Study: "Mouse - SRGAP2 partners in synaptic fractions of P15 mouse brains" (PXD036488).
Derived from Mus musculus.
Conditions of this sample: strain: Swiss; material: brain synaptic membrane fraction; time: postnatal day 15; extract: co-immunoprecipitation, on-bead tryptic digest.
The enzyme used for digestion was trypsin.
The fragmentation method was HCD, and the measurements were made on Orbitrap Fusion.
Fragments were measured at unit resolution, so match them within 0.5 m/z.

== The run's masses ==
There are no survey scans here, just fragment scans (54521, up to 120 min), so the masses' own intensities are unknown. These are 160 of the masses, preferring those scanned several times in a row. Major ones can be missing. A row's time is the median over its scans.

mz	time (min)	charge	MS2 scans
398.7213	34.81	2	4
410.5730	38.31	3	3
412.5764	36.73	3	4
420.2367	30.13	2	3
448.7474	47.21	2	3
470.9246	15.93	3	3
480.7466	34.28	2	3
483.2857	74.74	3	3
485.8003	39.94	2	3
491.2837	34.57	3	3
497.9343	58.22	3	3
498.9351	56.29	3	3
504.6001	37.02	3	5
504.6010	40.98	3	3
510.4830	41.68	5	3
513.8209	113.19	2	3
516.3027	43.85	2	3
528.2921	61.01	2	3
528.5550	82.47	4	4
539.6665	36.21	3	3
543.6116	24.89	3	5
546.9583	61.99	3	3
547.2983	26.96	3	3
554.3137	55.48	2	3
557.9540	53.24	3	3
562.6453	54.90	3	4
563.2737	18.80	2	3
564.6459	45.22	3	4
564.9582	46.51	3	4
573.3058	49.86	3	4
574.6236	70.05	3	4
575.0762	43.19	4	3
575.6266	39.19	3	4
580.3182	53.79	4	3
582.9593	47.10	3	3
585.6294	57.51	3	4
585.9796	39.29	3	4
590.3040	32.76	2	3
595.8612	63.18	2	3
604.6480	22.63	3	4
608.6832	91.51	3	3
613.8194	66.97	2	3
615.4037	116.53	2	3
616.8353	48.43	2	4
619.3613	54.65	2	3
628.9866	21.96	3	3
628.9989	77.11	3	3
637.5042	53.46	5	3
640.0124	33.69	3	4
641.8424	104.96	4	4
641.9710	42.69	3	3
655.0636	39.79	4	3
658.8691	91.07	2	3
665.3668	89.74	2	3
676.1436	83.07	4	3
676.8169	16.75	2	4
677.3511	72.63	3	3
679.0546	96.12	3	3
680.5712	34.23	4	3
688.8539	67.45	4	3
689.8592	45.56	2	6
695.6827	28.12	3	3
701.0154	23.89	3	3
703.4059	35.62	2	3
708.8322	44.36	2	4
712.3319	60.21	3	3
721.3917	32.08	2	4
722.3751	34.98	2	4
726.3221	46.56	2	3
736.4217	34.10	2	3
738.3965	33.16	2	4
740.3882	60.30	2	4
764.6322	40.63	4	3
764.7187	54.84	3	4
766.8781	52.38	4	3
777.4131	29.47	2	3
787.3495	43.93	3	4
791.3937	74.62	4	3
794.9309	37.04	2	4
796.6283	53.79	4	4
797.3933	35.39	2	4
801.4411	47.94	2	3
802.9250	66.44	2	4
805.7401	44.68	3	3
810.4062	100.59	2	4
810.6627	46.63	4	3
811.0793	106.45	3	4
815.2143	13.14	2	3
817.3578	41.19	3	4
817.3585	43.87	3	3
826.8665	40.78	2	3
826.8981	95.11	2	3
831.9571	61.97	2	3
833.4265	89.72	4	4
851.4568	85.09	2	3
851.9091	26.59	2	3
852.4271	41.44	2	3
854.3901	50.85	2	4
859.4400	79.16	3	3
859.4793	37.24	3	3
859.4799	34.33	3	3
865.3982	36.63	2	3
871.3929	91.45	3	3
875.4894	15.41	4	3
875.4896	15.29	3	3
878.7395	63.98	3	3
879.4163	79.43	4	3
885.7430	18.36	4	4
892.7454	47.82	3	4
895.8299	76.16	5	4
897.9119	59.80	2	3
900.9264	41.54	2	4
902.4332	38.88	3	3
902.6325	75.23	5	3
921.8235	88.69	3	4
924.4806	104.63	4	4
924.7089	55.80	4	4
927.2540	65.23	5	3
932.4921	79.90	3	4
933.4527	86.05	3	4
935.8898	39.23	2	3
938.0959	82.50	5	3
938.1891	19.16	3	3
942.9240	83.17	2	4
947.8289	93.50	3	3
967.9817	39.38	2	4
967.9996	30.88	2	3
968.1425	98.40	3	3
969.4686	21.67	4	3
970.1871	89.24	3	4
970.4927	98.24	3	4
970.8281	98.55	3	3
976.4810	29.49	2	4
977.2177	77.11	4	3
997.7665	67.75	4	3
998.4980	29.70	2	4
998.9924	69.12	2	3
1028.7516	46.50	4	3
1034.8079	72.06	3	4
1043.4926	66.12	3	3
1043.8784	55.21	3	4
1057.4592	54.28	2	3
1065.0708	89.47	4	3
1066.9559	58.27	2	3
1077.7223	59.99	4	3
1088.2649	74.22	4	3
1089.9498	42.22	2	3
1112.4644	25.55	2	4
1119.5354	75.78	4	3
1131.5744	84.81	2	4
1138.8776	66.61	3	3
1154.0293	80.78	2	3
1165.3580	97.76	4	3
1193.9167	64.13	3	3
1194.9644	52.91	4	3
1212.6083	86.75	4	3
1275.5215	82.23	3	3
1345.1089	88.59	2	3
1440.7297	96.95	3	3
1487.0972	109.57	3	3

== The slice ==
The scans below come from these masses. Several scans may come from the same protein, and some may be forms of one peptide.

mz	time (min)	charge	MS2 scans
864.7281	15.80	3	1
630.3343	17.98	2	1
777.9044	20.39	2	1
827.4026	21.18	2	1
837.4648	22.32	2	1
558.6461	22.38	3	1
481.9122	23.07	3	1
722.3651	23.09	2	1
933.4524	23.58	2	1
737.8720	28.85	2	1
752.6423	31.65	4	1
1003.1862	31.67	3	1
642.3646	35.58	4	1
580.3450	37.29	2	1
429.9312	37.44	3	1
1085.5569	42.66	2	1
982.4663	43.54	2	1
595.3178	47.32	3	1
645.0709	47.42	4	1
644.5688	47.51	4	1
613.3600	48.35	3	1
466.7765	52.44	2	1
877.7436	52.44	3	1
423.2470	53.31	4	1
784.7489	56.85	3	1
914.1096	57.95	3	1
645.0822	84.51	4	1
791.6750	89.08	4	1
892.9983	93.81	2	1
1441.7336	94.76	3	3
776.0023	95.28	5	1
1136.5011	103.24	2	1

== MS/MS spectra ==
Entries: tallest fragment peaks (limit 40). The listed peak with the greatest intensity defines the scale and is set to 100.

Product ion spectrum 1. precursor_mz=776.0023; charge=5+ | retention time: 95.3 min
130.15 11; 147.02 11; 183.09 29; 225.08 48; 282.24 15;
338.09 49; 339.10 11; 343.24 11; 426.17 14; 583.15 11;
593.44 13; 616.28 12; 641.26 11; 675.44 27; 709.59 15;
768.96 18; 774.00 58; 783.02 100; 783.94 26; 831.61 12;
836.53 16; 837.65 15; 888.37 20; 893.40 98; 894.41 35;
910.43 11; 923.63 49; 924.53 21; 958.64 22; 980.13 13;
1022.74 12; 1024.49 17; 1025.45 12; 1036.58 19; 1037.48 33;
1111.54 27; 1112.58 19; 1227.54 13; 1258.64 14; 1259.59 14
Fragment assignments: 147.02 is y1, 426.17 is y4, 893.40 is y8, 1024.49 is y9, 1111.54 is y10, 1258.64 is y11, 958.64 is y17^2, 225.08 is b2, 338.09 is b3, 675.44 is b11^2, 783.02 is b13^2, 831.61 is b14^2, 923.63 is b16^2, 980.13 is b17^2, 1036.58 is b18^2, 130.15 is y1-17, 894.41 is y8 iso1, 1025.45 is y9 iso1, 1112.58 is y10 iso1
Possible identities:
1. SHIPEQLMHIYSQPIAILQTSDLFSMPEQLHAAK selected as M+2, high, 99%

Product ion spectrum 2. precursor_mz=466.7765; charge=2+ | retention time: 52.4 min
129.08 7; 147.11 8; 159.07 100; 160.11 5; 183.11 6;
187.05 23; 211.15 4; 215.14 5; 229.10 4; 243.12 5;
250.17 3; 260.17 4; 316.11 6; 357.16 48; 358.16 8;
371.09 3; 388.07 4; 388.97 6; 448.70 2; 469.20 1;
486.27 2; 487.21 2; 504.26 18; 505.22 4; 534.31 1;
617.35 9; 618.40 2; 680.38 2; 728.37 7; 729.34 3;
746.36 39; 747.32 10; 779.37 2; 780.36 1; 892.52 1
Fragment assignments: 147.11 is y1, 260.17 is y2, 357.16 is y3, 504.26 is y4, 617.35 is y5, 746.36 is y6, 187.05 is b2, 316.11 is b3, 129.08 is y1-18, 243.12 is y2-17, 728.37 is y6-18, 159.07 is a2, 358.16 is y3 iso1, 505.22 is y4 iso1, 618.40 is y5 iso1, 747.32 is y6 iso1
Possible identities:
1. SVEIFPLK, high, 99%

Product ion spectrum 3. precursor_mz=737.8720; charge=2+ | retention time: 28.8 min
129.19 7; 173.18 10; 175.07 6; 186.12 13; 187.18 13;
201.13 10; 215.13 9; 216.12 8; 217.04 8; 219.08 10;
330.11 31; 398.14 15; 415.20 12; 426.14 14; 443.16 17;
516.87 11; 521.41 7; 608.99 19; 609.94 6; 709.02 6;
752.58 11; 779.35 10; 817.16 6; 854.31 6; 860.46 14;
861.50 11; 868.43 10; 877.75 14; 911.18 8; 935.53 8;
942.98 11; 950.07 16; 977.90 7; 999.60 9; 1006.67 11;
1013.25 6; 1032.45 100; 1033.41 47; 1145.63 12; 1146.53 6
Fragment assignments: 935.53 is y8, 1032.45 is y9, 516.87 is y9^2, 1145.63 is y10, 330.11 is b4, 443.16 is b5, 868.43 is b9, 129.19 is y1-18, 426.14 is b5-17, 415.20 is a5, 1033.41 is y9 iso1, 1146.53 is y10 iso1
Possible identities:
1. SGGQLPSLQEETTK, fairly high, 90%

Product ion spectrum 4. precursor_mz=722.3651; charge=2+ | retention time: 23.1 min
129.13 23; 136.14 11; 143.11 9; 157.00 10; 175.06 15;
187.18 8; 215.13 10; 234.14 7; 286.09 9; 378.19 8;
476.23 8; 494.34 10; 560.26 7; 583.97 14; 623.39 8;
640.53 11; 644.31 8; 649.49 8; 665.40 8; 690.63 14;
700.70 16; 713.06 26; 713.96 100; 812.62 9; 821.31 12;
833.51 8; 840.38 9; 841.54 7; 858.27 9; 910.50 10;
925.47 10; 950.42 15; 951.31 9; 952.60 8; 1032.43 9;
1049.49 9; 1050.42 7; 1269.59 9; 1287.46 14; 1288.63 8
Fragment assignments: 175.06 is y1, 494.34 is y4, 623.39 is y5, 910.50 is y8, 1287.46 is y11, 644.31 is y11^2, 821.31 is b7, 950.42 is b8, 1049.49 is b9, 1269.59 is b11, 157.00 is y1-18, 215.13 is y2-17, 378.19 is y3-17, 476.23 is y4-18, 1032.43 is b9-17, 129.13 is a1, 136.14 is imm Y, 951.31 is b8 iso1, 1050.42 is b9 iso1, 1288.63 is y11 iso1
Possible identities:
1. RYLTGTEEVYGR, high, 99%

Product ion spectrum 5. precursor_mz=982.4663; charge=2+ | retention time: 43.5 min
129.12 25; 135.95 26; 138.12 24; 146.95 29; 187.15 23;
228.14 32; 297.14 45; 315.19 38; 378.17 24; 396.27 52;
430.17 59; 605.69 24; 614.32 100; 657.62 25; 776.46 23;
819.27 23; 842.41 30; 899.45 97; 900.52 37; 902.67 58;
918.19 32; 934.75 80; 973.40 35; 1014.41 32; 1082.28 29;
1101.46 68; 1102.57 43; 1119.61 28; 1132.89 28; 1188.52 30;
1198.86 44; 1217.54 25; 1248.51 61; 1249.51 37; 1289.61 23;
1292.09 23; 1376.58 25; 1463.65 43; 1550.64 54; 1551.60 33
Fragment assignments: 430.17 is y4, 614.32 is y6, 842.41 is y8, 899.45 is y9, 1014.41 is y10, 1101.46 is y11, 1248.51 is y12, 1376.58 is y13, 1463.65 is y14, 1550.64 is y15, 228.14 is b2, 315.19 is b3, 297.14 is b3-18, 396.27 is b4-18, 973.40 is prec-18^2, 900.52 is y9 iso1, 1102.57 is y11 iso1, 1249.51 is y12 iso1, 1551.60 is y15 iso1
Possible identities:
1. INSVSSQFSDGPMPSPSAR, high, 99%

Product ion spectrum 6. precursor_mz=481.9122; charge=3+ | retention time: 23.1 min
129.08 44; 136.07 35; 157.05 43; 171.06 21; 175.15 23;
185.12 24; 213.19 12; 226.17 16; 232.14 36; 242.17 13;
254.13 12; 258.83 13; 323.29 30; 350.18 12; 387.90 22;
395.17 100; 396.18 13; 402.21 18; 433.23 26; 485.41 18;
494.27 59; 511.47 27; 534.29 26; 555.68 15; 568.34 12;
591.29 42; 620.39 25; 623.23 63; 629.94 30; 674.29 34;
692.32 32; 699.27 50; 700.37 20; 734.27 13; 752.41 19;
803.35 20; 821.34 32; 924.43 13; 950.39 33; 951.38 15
Same neutral mass as scan 4, in a different charge state and at about the same time. Recurring here: scan 4's b7, b8, y1, y4 and y5.
Fragment assignments: 175.15 is y1, 232.14 is y2, 395.17 is y3, 494.27 is y4, 623.23 is y5, 752.41 is y6, 433.23 is b3, 534.29 is b4, 591.29 is b5, 692.32 is b6, 821.34 is b7, 950.39 is b8, 157.05 is y1-18, 734.27 is y6-18, 674.29 is b6-18, 803.35 is b7-18, 402.21 is b7-18^2, 129.08 is a1, 136.07 is imm Y, 396.18 is y3 iso1, 951.38 is b8 iso1
Possible identities:
1. RYLTGTEEVYGR, high, 99%

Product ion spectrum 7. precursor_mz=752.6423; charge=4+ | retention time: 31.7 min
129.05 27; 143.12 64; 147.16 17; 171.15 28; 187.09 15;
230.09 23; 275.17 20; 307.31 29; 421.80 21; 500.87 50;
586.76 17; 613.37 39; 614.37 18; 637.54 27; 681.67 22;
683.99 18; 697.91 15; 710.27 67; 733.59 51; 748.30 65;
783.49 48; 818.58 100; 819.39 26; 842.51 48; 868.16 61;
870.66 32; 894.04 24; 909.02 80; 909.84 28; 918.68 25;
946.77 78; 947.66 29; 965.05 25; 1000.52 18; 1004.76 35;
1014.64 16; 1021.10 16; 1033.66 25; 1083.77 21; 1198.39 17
Fragment assignments: 147.16 is y1, 275.17 is y2, 613.37 is y6, 307.31 is y6^2, 842.51 is y8, 421.80 is y8^2, 1000.52 is y10, 500.87 is y10^2, 586.76 is y12^2, 637.54 is y13^2, 870.66 is y25^3, 909.02 is y26^3, 171.15 is b2, 683.99 is b12^2, 733.59 is b13^2, 818.58 is b15^2, 868.16 is b16^2, 918.68 is b17^2, 1004.76 is b19^2, 1083.77 is b21^2, 1198.39 is b23^2, 129.05 is y1-18, 143.12 is a2, 946.77 is y27^3 or b18^2, 748.30 is prec-18^4, 614.37 is y6 iso1
Possible identities:
1. GIIDSTHTEQRQVVAVTGDGTNDGPALKK, high, 99%

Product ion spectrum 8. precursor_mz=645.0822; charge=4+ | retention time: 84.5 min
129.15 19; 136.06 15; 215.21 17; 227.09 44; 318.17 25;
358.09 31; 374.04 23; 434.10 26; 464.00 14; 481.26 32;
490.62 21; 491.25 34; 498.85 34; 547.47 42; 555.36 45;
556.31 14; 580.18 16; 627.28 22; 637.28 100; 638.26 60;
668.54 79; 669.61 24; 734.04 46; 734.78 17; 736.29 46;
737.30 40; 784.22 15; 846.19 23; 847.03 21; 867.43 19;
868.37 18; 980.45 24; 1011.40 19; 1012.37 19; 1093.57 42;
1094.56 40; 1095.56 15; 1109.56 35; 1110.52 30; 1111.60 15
Fragment assignments: none
Possible identities: no confident match

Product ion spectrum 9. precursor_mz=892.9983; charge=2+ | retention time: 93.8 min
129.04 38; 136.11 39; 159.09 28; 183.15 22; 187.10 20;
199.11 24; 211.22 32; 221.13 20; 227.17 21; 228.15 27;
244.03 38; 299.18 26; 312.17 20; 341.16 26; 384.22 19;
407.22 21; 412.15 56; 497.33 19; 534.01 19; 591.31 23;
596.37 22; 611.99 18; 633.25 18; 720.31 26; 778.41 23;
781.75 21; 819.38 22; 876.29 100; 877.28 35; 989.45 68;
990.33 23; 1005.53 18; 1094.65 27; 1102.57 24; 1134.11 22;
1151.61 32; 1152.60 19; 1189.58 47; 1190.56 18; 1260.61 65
Fragment assignments: 591.31 is y6, 720.31 is y7, 819.38 is y8, 876.29 is y9, 989.45 is y10, 1102.57 is y11, 1189.58 is y12, 1260.61 is y13, 228.15 is b3, 341.16 is b4, 412.15 is b5, 596.37 is b7, 778.41 is b9-18, 384.22 is a5, 497.33 is a6, 877.28 is y9 iso1, 990.33 is y10 iso1, 1190.56 is y12 iso1
Possible identities:
1. GGILAIASLIGVEGGNSTR, high, 99%

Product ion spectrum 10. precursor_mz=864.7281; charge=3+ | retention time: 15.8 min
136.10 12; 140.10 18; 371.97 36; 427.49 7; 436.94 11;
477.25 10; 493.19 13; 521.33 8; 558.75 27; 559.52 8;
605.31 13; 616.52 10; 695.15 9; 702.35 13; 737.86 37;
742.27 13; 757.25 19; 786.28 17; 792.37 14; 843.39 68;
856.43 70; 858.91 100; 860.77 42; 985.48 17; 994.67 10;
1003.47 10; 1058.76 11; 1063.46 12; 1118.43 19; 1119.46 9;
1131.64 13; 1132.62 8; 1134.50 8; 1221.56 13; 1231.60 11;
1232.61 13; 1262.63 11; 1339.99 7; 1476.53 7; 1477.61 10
Fragment assignments: 477.25 is y4, 605.31 is y5, 742.27 is y6, 371.97 is y6^2, 558.75 is y9^2, 1231.60 is y10, 616.52 is y10^2, 737.86 is y13^2, 702.35 is b6, 1118.43 is b10, 1262.63 is b12, 1476.53 is b14, 1058.76 is b19^2, 427.49 is y7-18^2, 493.19 is y8^2 or b9-18^2, 786.28 is b7-17 or y14-18^2, 994.67 is b18^2 or y18-18^2, 1003.47 is b9 or y18^2, 858.91 is prec-18^3, 1119.46 is b10 iso1
Possible identities:
1. RTQSNDTSLDSGVDMNEHQSSRK, fairly high, 90%

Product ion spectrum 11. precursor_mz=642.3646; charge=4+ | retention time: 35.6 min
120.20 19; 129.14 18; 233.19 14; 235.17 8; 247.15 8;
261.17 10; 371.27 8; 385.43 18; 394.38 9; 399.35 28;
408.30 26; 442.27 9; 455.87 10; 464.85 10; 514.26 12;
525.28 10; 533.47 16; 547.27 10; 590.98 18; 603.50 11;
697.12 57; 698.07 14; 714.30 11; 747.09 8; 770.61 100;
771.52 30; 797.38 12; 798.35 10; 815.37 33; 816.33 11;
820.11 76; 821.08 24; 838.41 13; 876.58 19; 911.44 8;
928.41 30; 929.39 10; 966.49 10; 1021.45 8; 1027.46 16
Fragment assignments: 371.27 is y5^2, 714.30 is y12^2, 770.61 is y13^2, 820.11 is y14^2, 547.27 is y14^3, 876.58 is y15^2, 815.37 is b8, 408.30 is b8^2, 928.41 is b9, 464.85 is b9^2, 1027.46 is b10, 797.38 is b8-18, 911.44 is b9-17, 514.26 is y13^3 or b10^2, 816.33 is b8 iso1, 929.39 is b9 iso1
Possible identities:
1. MGMAVLVLIVLSILATEAWRSHR, fairly high, 90%

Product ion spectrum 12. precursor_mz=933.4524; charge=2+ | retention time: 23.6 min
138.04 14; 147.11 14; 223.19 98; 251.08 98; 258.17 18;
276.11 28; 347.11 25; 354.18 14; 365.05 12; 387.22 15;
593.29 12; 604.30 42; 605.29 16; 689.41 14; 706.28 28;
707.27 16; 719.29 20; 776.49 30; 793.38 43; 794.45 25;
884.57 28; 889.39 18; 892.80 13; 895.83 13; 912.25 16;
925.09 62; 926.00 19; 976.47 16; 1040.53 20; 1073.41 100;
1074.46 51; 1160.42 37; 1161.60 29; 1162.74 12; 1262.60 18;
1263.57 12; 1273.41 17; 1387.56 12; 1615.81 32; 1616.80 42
Fragment assignments: 147.11 is y1, 276.11 is y2, 604.30 is y5, 719.29 is y6, 776.49 is y7, 889.39 is y8, 976.47 is y9, 1073.41 is y10, 1160.42 is y11, 1387.56 is y13, 1615.81 is y15, 251.08 is b2, 365.05 is b3, 593.29 is b5, 706.28 is b6, 793.38 is b7, 1262.60 is b12, 258.17 is y2-18, 387.22 is y3-18, 347.11 is b3-18, 689.41 is b6-17, 223.19 is a2, 605.29 is y5 iso1, 707.27 is b6 iso1, 794.45 is b7 iso1, 1074.46 is y10 iso1, 1161.60 is y11 iso1, 1263.57 is b12 iso1
Possible identities:
1. HINNNLSPSLGDAQEEK, high, 99%

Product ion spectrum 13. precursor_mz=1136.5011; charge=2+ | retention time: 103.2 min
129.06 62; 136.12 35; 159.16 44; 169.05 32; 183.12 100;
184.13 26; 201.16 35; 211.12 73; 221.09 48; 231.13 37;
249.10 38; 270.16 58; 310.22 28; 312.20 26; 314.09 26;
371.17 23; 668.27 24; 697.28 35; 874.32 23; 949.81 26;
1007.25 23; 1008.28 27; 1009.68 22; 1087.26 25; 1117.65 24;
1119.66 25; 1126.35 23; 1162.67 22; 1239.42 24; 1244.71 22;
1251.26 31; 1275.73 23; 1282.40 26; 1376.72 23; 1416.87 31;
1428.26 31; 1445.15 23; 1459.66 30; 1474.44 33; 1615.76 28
Fragment assignments: none
Possible identities: no confident match

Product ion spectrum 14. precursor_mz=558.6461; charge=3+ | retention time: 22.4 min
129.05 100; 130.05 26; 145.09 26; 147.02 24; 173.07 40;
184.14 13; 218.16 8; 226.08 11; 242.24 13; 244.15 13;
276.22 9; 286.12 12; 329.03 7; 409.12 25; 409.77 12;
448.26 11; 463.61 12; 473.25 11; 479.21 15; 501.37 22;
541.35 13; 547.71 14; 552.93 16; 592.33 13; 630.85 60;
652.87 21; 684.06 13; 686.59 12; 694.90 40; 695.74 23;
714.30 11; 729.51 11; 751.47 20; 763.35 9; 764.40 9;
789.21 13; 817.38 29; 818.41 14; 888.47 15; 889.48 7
Fragment assignments: 147.02 is y1, 218.16 is y2, 479.21 is y4, 592.33 is y5, 817.38 is y7, 409.12 is y7^2, 473.25 is y8^2, 630.85 is y11^2, 694.90 is y12^2, 751.47 is y13^2, 501.37 is y13^3, 173.07 is b2, 286.12 is b3, 129.05 is y1-18, 145.09 is a2, 552.93 is prec-18^3, 818.41 is y7 iso1
Possible identities:
1. TALKAEDKPQLFNAK, high, 99%

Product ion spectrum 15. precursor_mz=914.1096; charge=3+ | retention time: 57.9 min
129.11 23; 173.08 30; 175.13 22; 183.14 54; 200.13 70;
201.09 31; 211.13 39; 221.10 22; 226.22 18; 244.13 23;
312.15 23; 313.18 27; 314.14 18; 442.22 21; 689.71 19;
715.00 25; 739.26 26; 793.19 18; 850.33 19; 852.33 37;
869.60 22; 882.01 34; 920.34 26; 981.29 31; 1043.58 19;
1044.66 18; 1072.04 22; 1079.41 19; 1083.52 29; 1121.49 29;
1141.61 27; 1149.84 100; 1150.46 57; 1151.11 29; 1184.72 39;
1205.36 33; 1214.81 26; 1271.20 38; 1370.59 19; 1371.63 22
Fragment assignments: 175.13 is y1, 739.26 is y6, 852.33 is y7, 981.29 is y8, 1149.84 is y19^2, 200.13 is b2, 313.18 is b3, 442.22 is b4, 1141.61 is b10-17
Possible identities:
1. AQLEPLQQHLQESQQEISSMQMR selected as M+1, very low, 25%
2. AQLEPLQQHLQ(deam)ESQQEISSMQMR, very low, 15%
3. AQLEPLQQHLQESQQ(deam)EISSMQMR, very low, 15%
4. AQLEPLQQHLQESQ(deam)QEISSMQMR, very low, 10%
5. anything else, very low, 35%

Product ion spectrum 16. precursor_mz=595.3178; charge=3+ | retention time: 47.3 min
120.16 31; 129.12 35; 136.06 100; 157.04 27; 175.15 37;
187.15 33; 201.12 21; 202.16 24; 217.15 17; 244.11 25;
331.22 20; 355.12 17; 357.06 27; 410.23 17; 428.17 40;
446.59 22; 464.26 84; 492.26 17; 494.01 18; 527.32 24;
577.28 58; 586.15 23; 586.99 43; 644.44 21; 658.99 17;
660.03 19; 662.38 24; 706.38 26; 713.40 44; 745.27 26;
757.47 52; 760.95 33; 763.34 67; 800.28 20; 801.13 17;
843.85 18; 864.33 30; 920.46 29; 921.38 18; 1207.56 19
Fragment assignments: 175.15 is y1, 464.26 is y4, 577.28 is y5, 706.38 is y6, 763.34 is y7, 864.33 is y8, 800.28 is y14^2, 644.44 is b6, 757.47 is b7, 920.46 is b8, 1207.56 is b11, 745.27 is y7-18, 157.04 is a2 or y1-18, 120.16 is imm F, 136.06 is imm Y, 921.38 is b8 iso1
Possible identities:
1. SPFRVGLYTGEISTTR, high, 99%

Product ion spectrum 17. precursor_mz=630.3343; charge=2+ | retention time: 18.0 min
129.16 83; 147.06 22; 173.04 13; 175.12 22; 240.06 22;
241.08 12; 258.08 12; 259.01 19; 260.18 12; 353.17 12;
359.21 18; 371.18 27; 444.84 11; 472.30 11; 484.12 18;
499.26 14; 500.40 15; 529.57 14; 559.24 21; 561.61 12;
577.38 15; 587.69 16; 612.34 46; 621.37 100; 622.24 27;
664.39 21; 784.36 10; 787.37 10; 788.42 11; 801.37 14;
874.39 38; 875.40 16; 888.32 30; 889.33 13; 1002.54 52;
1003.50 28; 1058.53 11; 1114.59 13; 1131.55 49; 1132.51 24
Fragment assignments: 175.12 is y1, 359.21 is y3, 472.30 is y4, 559.24 is y5, 787.37 is y7, 874.39 is y8, 1002.54 is y9, 1131.55 is y10, 258.08 is b2, 788.42 is b7, 1114.59 is y10-17, 240.06 is b2-18, 621.37 is prec-18^2, 875.40 is y8 iso1, 1003.50 is y9 iso1, 1132.51 is y10 iso1
Possible identities:
1. KEQSDISISPR, high, 99%

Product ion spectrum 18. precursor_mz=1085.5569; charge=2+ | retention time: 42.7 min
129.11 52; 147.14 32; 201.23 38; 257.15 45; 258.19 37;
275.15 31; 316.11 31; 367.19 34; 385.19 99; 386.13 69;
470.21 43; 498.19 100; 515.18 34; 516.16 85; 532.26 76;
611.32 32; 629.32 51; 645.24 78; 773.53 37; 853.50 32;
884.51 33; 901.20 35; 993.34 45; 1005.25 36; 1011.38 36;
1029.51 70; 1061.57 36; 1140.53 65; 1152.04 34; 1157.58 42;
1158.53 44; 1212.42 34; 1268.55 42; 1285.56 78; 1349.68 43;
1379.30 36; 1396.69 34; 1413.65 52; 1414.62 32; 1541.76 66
Fragment assignments: 147.14 is y1, 275.15 is y2, 532.26 is y4, 645.24 is y5, 773.53 is y6, 1029.51 is y8, 1157.58 is y9, 1285.56 is y10, 1413.65 is y11, 1541.76 is y12, 884.51 is y14^2, 316.11 is b3, 516.16 is b5, 629.32 is b6, 129.11 is y1-18, 257.15 is y2-18, 385.19 is b4-18, 498.19 is b5-18, 611.32 is b6-18, 1414.62 is y11 iso1
Possible identities:
1. SDLSLIQQQQQQQLQEQK, high, 99%

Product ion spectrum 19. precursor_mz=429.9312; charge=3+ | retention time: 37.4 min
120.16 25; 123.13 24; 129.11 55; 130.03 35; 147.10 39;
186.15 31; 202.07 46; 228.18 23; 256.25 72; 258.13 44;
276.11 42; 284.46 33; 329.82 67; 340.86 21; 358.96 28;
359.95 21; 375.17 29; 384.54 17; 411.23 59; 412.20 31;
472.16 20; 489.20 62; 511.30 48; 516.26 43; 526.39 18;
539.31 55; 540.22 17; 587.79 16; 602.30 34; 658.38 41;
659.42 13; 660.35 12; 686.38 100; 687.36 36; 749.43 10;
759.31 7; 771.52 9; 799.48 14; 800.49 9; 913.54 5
Fragment assignments: 147.10 is y1, 276.11 is y2, 375.17 is y3, 489.20 is y4, 602.30 is y5, 749.43 is y6, 587.79 is y10^2, 539.31 is b5, 686.38 is b6, 799.48 is b7, 913.54 is b8, 129.11 is y1-18, 472.16 is y4-17, 771.52 is a7, 120.16 is imm F, 540.22 is b5 iso1, 687.36 is b6 iso1, 800.49 is b7 iso1
Possible identities:
1. LIRGVFINVEK, high, 99%

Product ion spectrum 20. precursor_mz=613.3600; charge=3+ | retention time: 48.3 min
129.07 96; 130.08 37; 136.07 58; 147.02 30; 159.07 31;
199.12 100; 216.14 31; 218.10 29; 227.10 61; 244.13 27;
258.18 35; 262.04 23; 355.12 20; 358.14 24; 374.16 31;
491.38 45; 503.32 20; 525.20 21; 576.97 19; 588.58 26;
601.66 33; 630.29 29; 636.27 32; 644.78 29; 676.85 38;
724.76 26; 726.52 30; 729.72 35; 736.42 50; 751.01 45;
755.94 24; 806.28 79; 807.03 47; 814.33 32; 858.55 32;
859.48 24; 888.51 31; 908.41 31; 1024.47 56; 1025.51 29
Fragment assignments: 147.02 is y1, 630.29 is y6, 814.33 is y8, 1024.47 is y10, 576.97 is y11^2, 676.85 is y13^2, 755.94 is y15^2, 806.28 is y16^2, 227.10 is b2, 129.07 is y1-18, 199.12 is a2, 644.78 is b13-17^2 or b13-18^2, 1025.51 is y10 iso1
Possible identities:
1. LLTSALSKPLPSPEGISK, fairly high, 90%

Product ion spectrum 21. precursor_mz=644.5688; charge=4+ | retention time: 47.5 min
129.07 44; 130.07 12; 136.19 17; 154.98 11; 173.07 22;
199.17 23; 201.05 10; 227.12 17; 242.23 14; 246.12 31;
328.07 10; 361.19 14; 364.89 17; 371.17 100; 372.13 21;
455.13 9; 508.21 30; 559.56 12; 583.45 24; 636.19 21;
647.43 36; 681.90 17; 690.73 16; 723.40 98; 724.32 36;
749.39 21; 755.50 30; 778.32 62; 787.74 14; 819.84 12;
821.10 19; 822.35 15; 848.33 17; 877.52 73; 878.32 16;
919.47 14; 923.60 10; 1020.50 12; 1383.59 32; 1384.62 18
Fragment assignments: 246.12 is y2, 361.19 is y3, 508.21 is y4, 636.19 is y5, 723.40 is y6, 822.35 is y7, 371.17 is b3, 583.45 is b10^2, 647.43 is b11^2, 690.73 is b12^2, 755.50 is b13^2, 819.84 is b14^2, 877.52 is b15^2, 919.47 is y8-18, 923.60 is y16-18^2, 681.90 is b12-18^2, 129.07 is a1, 372.13 is b3 iso1, 724.32 is y6 iso1
Possible identities:
1. RVDPPFRPSLQSEEDVSQFDAR, high, 99%

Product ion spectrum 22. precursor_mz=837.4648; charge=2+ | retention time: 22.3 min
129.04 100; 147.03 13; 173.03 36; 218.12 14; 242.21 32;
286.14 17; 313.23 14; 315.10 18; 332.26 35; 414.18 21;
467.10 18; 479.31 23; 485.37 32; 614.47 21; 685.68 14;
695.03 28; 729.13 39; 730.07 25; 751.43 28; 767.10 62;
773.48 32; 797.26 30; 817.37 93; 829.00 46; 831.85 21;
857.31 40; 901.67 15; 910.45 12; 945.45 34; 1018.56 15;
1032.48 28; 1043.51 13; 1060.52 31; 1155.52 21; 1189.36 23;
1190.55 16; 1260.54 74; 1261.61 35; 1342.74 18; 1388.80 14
The same neutral mass as scan 14, at another charge and at about the same time. Recurring here: scan 14's b2, b3, y1, y2, y4, y7, y12^2 and y13^2.
Fragment assignments: 147.03 is y1, 218.12 is y2, 332.26 is y3, 479.31 is y4, 817.37 is y7, 945.45 is y8, 1060.52 is y9, 1189.36 is y10, 1260.54 is y11, 1388.80 is y12, 695.03 is y12^2, 751.43 is y13^2, 173.03 is b2, 286.14 is b3, 414.18 is b4, 485.37 is b5, 614.47 is b6, 857.31 is b8, 1342.74 is b12, 129.04 is y1-18, 315.10 is y3-17, 1043.51 is y9-17, 467.10 is b5-18, 729.13 is b7 or b13^2, 1190.55 is y10 iso1, 1261.61 is y11 iso1
Possible identities:
1. TALKAEDKPQLFNAK, high, 99%

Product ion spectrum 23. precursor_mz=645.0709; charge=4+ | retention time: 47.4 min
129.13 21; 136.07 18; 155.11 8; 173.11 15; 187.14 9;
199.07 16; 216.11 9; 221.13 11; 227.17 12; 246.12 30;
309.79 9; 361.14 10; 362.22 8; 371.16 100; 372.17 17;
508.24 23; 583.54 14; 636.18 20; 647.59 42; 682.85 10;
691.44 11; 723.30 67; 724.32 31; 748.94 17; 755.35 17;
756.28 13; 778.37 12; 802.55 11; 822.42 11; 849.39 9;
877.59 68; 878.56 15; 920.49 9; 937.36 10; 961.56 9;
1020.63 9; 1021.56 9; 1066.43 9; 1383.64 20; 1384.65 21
Fragment assignments: 246.12 is y2, 361.14 is y3, 508.24 is y4, 636.18 is y5, 723.30 is y6, 822.42 is y7, 937.36 is y8, 1066.43 is y9, 371.16 is b3, 583.54 is b10^2, 755.35 is b13^2, 877.59 is b15^2, 961.56 is b17-18^2, 129.13 is a1, 647.59 is b11^2 or b17^3, 372.17 is b3 iso1, 724.32 is y6 iso1
Possible identities:
1. RVDPPFRPSLQSEEDVSQFDAR selected as M+2, high, 99%

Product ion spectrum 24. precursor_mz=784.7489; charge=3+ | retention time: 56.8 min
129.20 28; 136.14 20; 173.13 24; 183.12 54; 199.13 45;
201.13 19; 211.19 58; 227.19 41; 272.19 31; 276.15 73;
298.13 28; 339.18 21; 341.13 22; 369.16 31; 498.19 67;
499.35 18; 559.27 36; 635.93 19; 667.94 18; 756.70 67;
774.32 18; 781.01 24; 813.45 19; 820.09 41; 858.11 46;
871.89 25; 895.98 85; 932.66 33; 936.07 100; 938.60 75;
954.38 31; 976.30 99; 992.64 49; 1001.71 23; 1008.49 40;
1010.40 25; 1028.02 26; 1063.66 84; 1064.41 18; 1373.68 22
Fragment assignments: 272.19 is y2, 201.13 is y3^2, 498.19 is y4, 1010.40 is y9, 871.89 is y15^2, 936.07 is y17^2, 992.64 is y18^2, 1028.02 is y19^2, 1063.66 is y20^2, 227.19 is b2, 298.13 is b3, 369.16 is b4, 813.45 is b16^2, 976.30 is b19^2, 199.13 is a2, 341.13 is a4, 136.14 is imm Y, 499.35 is y4 iso1
Possible identities:
1. LIAALGAYTAQRLPGENDPEPR, fairly high, 90%

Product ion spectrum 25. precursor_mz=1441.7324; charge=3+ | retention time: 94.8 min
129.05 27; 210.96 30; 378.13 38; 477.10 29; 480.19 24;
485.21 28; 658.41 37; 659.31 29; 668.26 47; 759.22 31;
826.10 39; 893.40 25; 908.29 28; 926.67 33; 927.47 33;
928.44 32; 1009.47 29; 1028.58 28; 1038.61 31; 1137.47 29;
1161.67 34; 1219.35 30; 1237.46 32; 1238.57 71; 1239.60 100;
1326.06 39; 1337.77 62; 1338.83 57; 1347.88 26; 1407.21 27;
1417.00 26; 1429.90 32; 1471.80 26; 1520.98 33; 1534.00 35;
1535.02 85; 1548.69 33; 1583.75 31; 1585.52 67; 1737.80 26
Fragment assignments: none
Possible identities: unknown

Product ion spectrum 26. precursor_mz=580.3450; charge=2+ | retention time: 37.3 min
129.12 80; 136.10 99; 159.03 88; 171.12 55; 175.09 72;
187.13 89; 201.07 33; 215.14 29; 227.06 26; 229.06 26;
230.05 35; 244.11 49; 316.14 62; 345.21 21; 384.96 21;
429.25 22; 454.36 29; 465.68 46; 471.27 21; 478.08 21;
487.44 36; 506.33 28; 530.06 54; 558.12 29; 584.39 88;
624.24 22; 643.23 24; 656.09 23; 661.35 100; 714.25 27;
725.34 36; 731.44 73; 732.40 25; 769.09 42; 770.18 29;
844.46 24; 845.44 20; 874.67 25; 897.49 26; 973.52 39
Compared with scan 2, the neutral mass is about 227.14 Da heavier. The peaks in common include that scan's b2 and b3. Moved by the same mass: that scan's y3 to 584.39 (y5 here), y4 to 731.44 (y6 here), y5 to 844.46 (y7 here), y6 to 973.52 (y8 here).
Fragment assignments: 175.09 is y1, 584.39 is y5, 731.44 is y6, 844.46 is y7, 973.52 is y8, 187.13 is b2, 316.14 is b3, 429.25 is b4, 229.06 is y2-17, 897.49 is b8-17, 159.03 is a2, 487.44 is y4 or y8^2, 732.40 is y6 iso1
Possible identities:
1. SVEIFPLKAR, high, 99%

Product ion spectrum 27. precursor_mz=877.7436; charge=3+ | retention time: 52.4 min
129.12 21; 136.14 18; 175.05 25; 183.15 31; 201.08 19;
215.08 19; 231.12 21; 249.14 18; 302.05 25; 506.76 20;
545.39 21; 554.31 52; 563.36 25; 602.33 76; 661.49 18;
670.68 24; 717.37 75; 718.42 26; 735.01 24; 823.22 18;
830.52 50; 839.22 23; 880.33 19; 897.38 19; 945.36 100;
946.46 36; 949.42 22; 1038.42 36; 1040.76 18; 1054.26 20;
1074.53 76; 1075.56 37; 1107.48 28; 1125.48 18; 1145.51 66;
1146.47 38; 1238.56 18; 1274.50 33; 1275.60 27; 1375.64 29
Fragment assignments: 175.05 is y1, 201.08 is y3^2, 545.39 is y5, 602.33 is y6, 717.37 is y7, 830.52 is y8, 945.36 is y9, 1074.53 is y10, 1145.51 is y11, 1274.50 is y12, 1375.64 is y13, 880.33 is b7, 1038.42 is b9, 1125.48 is b10, 563.36 is b10^2, 1238.56 is b11-18, 735.01 is b13-18^2, 718.42 is y7 iso1, 946.46 is y9 iso1, 1075.56 is y10 iso1, 1146.47 is y11 iso1, 1275.60 is y12 iso1
Possible identities:
1. LQQHQNMSASMTEAEDLDGGSLLR, high, 99%

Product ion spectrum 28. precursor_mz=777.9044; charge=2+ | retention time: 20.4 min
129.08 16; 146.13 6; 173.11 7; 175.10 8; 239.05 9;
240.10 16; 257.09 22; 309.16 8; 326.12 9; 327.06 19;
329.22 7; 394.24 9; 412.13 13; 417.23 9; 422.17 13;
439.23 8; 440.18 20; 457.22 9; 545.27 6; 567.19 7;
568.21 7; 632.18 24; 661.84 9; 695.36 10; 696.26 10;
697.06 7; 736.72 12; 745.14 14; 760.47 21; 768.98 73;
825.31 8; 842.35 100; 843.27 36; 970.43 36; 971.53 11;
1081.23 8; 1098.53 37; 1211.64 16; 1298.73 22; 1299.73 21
Fragment assignments: 175.10 is y1, 417.23 is y3, 545.27 is y4, 632.18 is y5, 842.35 is y7, 422.17 is y7^2, 970.43 is y8, 1098.53 is y9, 1211.64 is y10, 1298.73 is y11, 257.09 is b2, 457.22 is b4, 825.31 is y7-17, 239.05 is b2-18, 240.10 is b2-17, 326.12 is b3-18, 327.06 is b3-17, 439.23 is b4-18, 440.18 is b4-17, 567.19 is b5-18, 695.36 is b6-18, 696.26 is b6-17, 768.98 is prec-18^2, 843.27 is y7 iso1, 971.53 is y8 iso1, 1299.73 is y11 iso1
Possible identities:
1. QQSLQQPLSQNQR, high, 99%

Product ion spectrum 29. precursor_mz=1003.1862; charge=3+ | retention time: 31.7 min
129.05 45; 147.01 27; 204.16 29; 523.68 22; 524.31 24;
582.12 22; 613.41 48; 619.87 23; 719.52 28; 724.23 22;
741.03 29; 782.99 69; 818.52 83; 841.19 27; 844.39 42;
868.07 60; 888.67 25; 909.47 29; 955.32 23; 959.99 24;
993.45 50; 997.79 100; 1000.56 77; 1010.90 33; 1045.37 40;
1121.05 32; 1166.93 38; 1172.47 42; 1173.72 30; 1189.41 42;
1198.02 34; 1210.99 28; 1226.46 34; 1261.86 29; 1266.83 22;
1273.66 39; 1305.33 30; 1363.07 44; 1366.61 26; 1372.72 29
The same neutral mass as scan 7, at another charge and at about the same time. Shared peaks include scan 7's b15^2, b16^2, b23^2, y1, y6 and y10.
Fragment assignments: 147.01 is y1, 613.41 is y6, 1000.56 is y10, 1172.47 is y12, 1273.66 is y13, 1372.72 is y14, 1210.99 is y23^2, 1261.86 is y24^2, 1305.33 is y25^2, 1363.07 is y26^2, 724.23 is b7, 619.87 is b11^2, 1366.61 is b12, 782.99 is b14^2, 818.52 is b15^2, 868.07 is b16^2, 1198.02 is b23^2, 1226.46 is b24^2, 129.05 is y1-18, 909.47 is b17-18^2
Possible identities:
1. GIIDSTHTEQRQVVAVTGDGTNDGPALKK, high, 99%

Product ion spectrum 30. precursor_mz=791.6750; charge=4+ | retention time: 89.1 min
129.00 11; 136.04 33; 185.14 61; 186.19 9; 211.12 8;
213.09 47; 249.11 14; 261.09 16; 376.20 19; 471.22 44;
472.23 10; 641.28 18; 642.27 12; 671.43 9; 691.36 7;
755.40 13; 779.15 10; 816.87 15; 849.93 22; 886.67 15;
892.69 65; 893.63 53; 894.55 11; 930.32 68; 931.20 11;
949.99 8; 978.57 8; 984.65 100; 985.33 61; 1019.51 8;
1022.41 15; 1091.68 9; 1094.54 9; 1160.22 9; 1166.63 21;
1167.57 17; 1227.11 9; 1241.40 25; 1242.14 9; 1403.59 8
Fragment assignments: 261.09 is y2, 471.22 is y4, 671.43 is y6, 1166.63 is y11, 641.28 is y12^2, 779.15 is y20^3, 816.87 is y21^3, 849.93 is y22^3, 930.32 is y24^3, 984.65 is y25^3, 1022.41 is y26^3, 213.09 is b2, 376.20 is b3, 129.00 is y1-18, 185.14 is a2, 136.04 is imm Y, 472.23 is y4 iso1, 1167.57 is y11 iso1
Possible identities:
1. VLYLQVLDYDRFSRNDPIGEVSIPLNK, high, 99%

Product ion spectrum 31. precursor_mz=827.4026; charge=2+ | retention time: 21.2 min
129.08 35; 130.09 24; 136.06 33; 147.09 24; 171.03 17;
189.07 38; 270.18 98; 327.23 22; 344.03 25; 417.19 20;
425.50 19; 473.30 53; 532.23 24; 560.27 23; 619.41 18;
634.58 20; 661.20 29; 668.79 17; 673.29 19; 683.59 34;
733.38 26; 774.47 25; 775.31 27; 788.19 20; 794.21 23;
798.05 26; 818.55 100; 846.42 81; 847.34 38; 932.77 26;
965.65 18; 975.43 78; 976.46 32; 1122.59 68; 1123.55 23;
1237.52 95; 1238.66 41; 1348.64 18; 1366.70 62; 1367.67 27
Fragment assignments: 147.09 is y1, 473.30 is y4, 560.27 is y5, 775.31 is y7, 846.42 is y8, 975.43 is y9, 1122.59 is y10, 1237.52 is y11, 619.41 is y11^2, 1366.70 is y12, 733.38 is y13^2, 189.07 is b2, 417.19 is b4, 532.23 is b5, 129.08 is y1-18, 1348.64 is y12-18, 171.03 is b2-18, 270.18 is b3-18, 661.20 is b6-18, 818.55 is prec-18^2, 847.34 is y8 iso1, 976.46 is y9 iso1, 1123.55 is y10 iso1, 1238.66 is y11 iso1, 1367.67 is y12 iso1
Possible identities:
1. STVEDFEANTSPTKK, high, 99%

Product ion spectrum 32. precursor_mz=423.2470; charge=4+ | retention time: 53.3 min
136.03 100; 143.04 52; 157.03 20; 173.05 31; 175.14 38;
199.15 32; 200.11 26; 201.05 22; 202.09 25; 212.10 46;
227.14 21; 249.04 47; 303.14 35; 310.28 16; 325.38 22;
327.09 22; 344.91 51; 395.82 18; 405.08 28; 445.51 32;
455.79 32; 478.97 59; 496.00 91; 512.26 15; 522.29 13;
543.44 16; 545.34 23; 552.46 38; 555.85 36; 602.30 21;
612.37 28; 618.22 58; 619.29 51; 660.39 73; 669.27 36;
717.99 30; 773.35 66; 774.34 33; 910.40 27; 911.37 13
Fragment assignments: 175.14 is y1, 303.14 is y2, 545.34 is y4, 660.39 is y5, 773.35 is y6, 910.40 is y7, 455.79 is y7^2, 512.26 is y8^2, 555.85 is y9^2, 612.37 is y10^2, 669.27 is y11^2, 717.99 is y12^2, 478.97 is y12^3, 143.04 is b2, 157.03 is y1-18, 325.38 is b7-18^2, 774.34 is y6 iso1, 911.37 is y7 iso1
Possible identities:
1. AALPNLSLHLDLEKR, high, 99%

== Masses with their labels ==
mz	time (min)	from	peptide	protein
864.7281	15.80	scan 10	RTQSNDTSLDSGVDMNEHQSSRK	Fam171b
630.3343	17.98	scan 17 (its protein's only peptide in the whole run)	KEQSDISISPR	Rsrc2 (rests on one peptide)
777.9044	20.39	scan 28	QQSLQQPLSQNQR	a variant or close relative of Syt7
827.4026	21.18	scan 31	STVEDFEANTSPTKK	Fam171b
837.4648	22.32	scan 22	TALKAEDKPQLFNAK	Fam171b
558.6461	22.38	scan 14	TALKAEDKPQLFNAK	Fam171b
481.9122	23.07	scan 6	RYLTGTEEVYGR	Fam171b
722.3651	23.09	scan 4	RYLTGTEEVYGR	Fam171b
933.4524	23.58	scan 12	HINNNLSPSLGDAQEEK	Fam171b
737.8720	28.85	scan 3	SGGQLPSLQEETTK	Fam171a1
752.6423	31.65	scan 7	GIIDSTHTEQRQVVAVTGDGTNDGPALKK	Atp2b2
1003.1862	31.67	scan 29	GIIDSTHTEQRQVVAVTGDGTNDGPALKK	Atp2b2
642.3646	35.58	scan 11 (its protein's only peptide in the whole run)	MGMAVLVLIVLSILATEAWRSHR	Pira12 (rests on one peptide)
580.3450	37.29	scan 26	SVEIFPLKAR	Fam171a1
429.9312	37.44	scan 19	LIRGVFINVEK	Exoc1
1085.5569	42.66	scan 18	SDLSLIQQQQQQQLQEQK	a variant or close relative of Fam171b
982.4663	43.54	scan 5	INSVSSQFSDGPMPSPSAR	Ptprn2
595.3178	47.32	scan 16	SPFRVGLYTGEISTTR	Pcdha7
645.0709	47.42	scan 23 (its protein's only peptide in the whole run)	RVDPPFRPSLQSEEDVSQFDAR selected as M+2	Rps6kb2 (rests on one peptide)
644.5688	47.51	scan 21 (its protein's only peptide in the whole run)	RVDPPFRPSLQSEEDVSQFDAR	Rps6kb2 (rests on one peptide)
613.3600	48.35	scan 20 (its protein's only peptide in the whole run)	LLTSALSKPLPSPEGISK	Fam217b (rests on one peptide)
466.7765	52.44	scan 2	SVEIFPLK	Fam171a1
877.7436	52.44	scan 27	LQQHQNMSASMTEAEDLDGGSLLR	Exoc1
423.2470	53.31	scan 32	AALPNLSLHLDLEKR	Syt4
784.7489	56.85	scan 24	LIAALGAYTAQRLPGENDPEPR	Ptprn2
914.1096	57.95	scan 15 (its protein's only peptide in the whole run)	AQLEPLQQHLQESQQEISSMQMR selected as M+1 (only a guess)	Eps15, if the peptide is right (rests on one peptide)
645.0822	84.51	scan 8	unlabelled	-
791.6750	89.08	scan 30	VLYLQVLDYDRFSRNDPIGEVSIPLNK	Syt7
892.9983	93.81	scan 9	GGILAIASLIGVEGGNSTR	Mtor
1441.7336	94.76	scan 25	unlabelled	-
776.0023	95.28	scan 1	SHIPEQLMHIYSQPIAILQTSDLFSMPEQLHAAK selected as M+2	Fam171b
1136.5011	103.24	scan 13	unlabelled	-

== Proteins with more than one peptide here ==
- Scans 1, 4, 6, 10, 12, 14, 18, 22 and 31: 7 peptides of Protein FAM171B (Fam171b, Q14CH0) or of its close relatives.
- Scans 2, 3 and 26: 3 peptides of Family with sequence similarity 171, member A1 (Fam171a1, A2ATK9). These scans cover residues 460-469 and 824-837 of its 892 residues.
- Scans 5 and 24: 2 peptides of Receptor-type tyrosine-protein phosphatase N2 (Ptprn2, P80560). These scans cover residues 238-259 and 676-694 of its 1001 residues.
- Scans 19 and 27: 2 peptides of Exocyst complex component 1 (Exoc1, Q8R3S6). These scans cover residues 539-562 and 705-715 of its 894 residues.
- Scans 28 and 30: 2 peptides of Synaptotagmin-7 (Syt7, A0A498WGM0) or of its close relatives.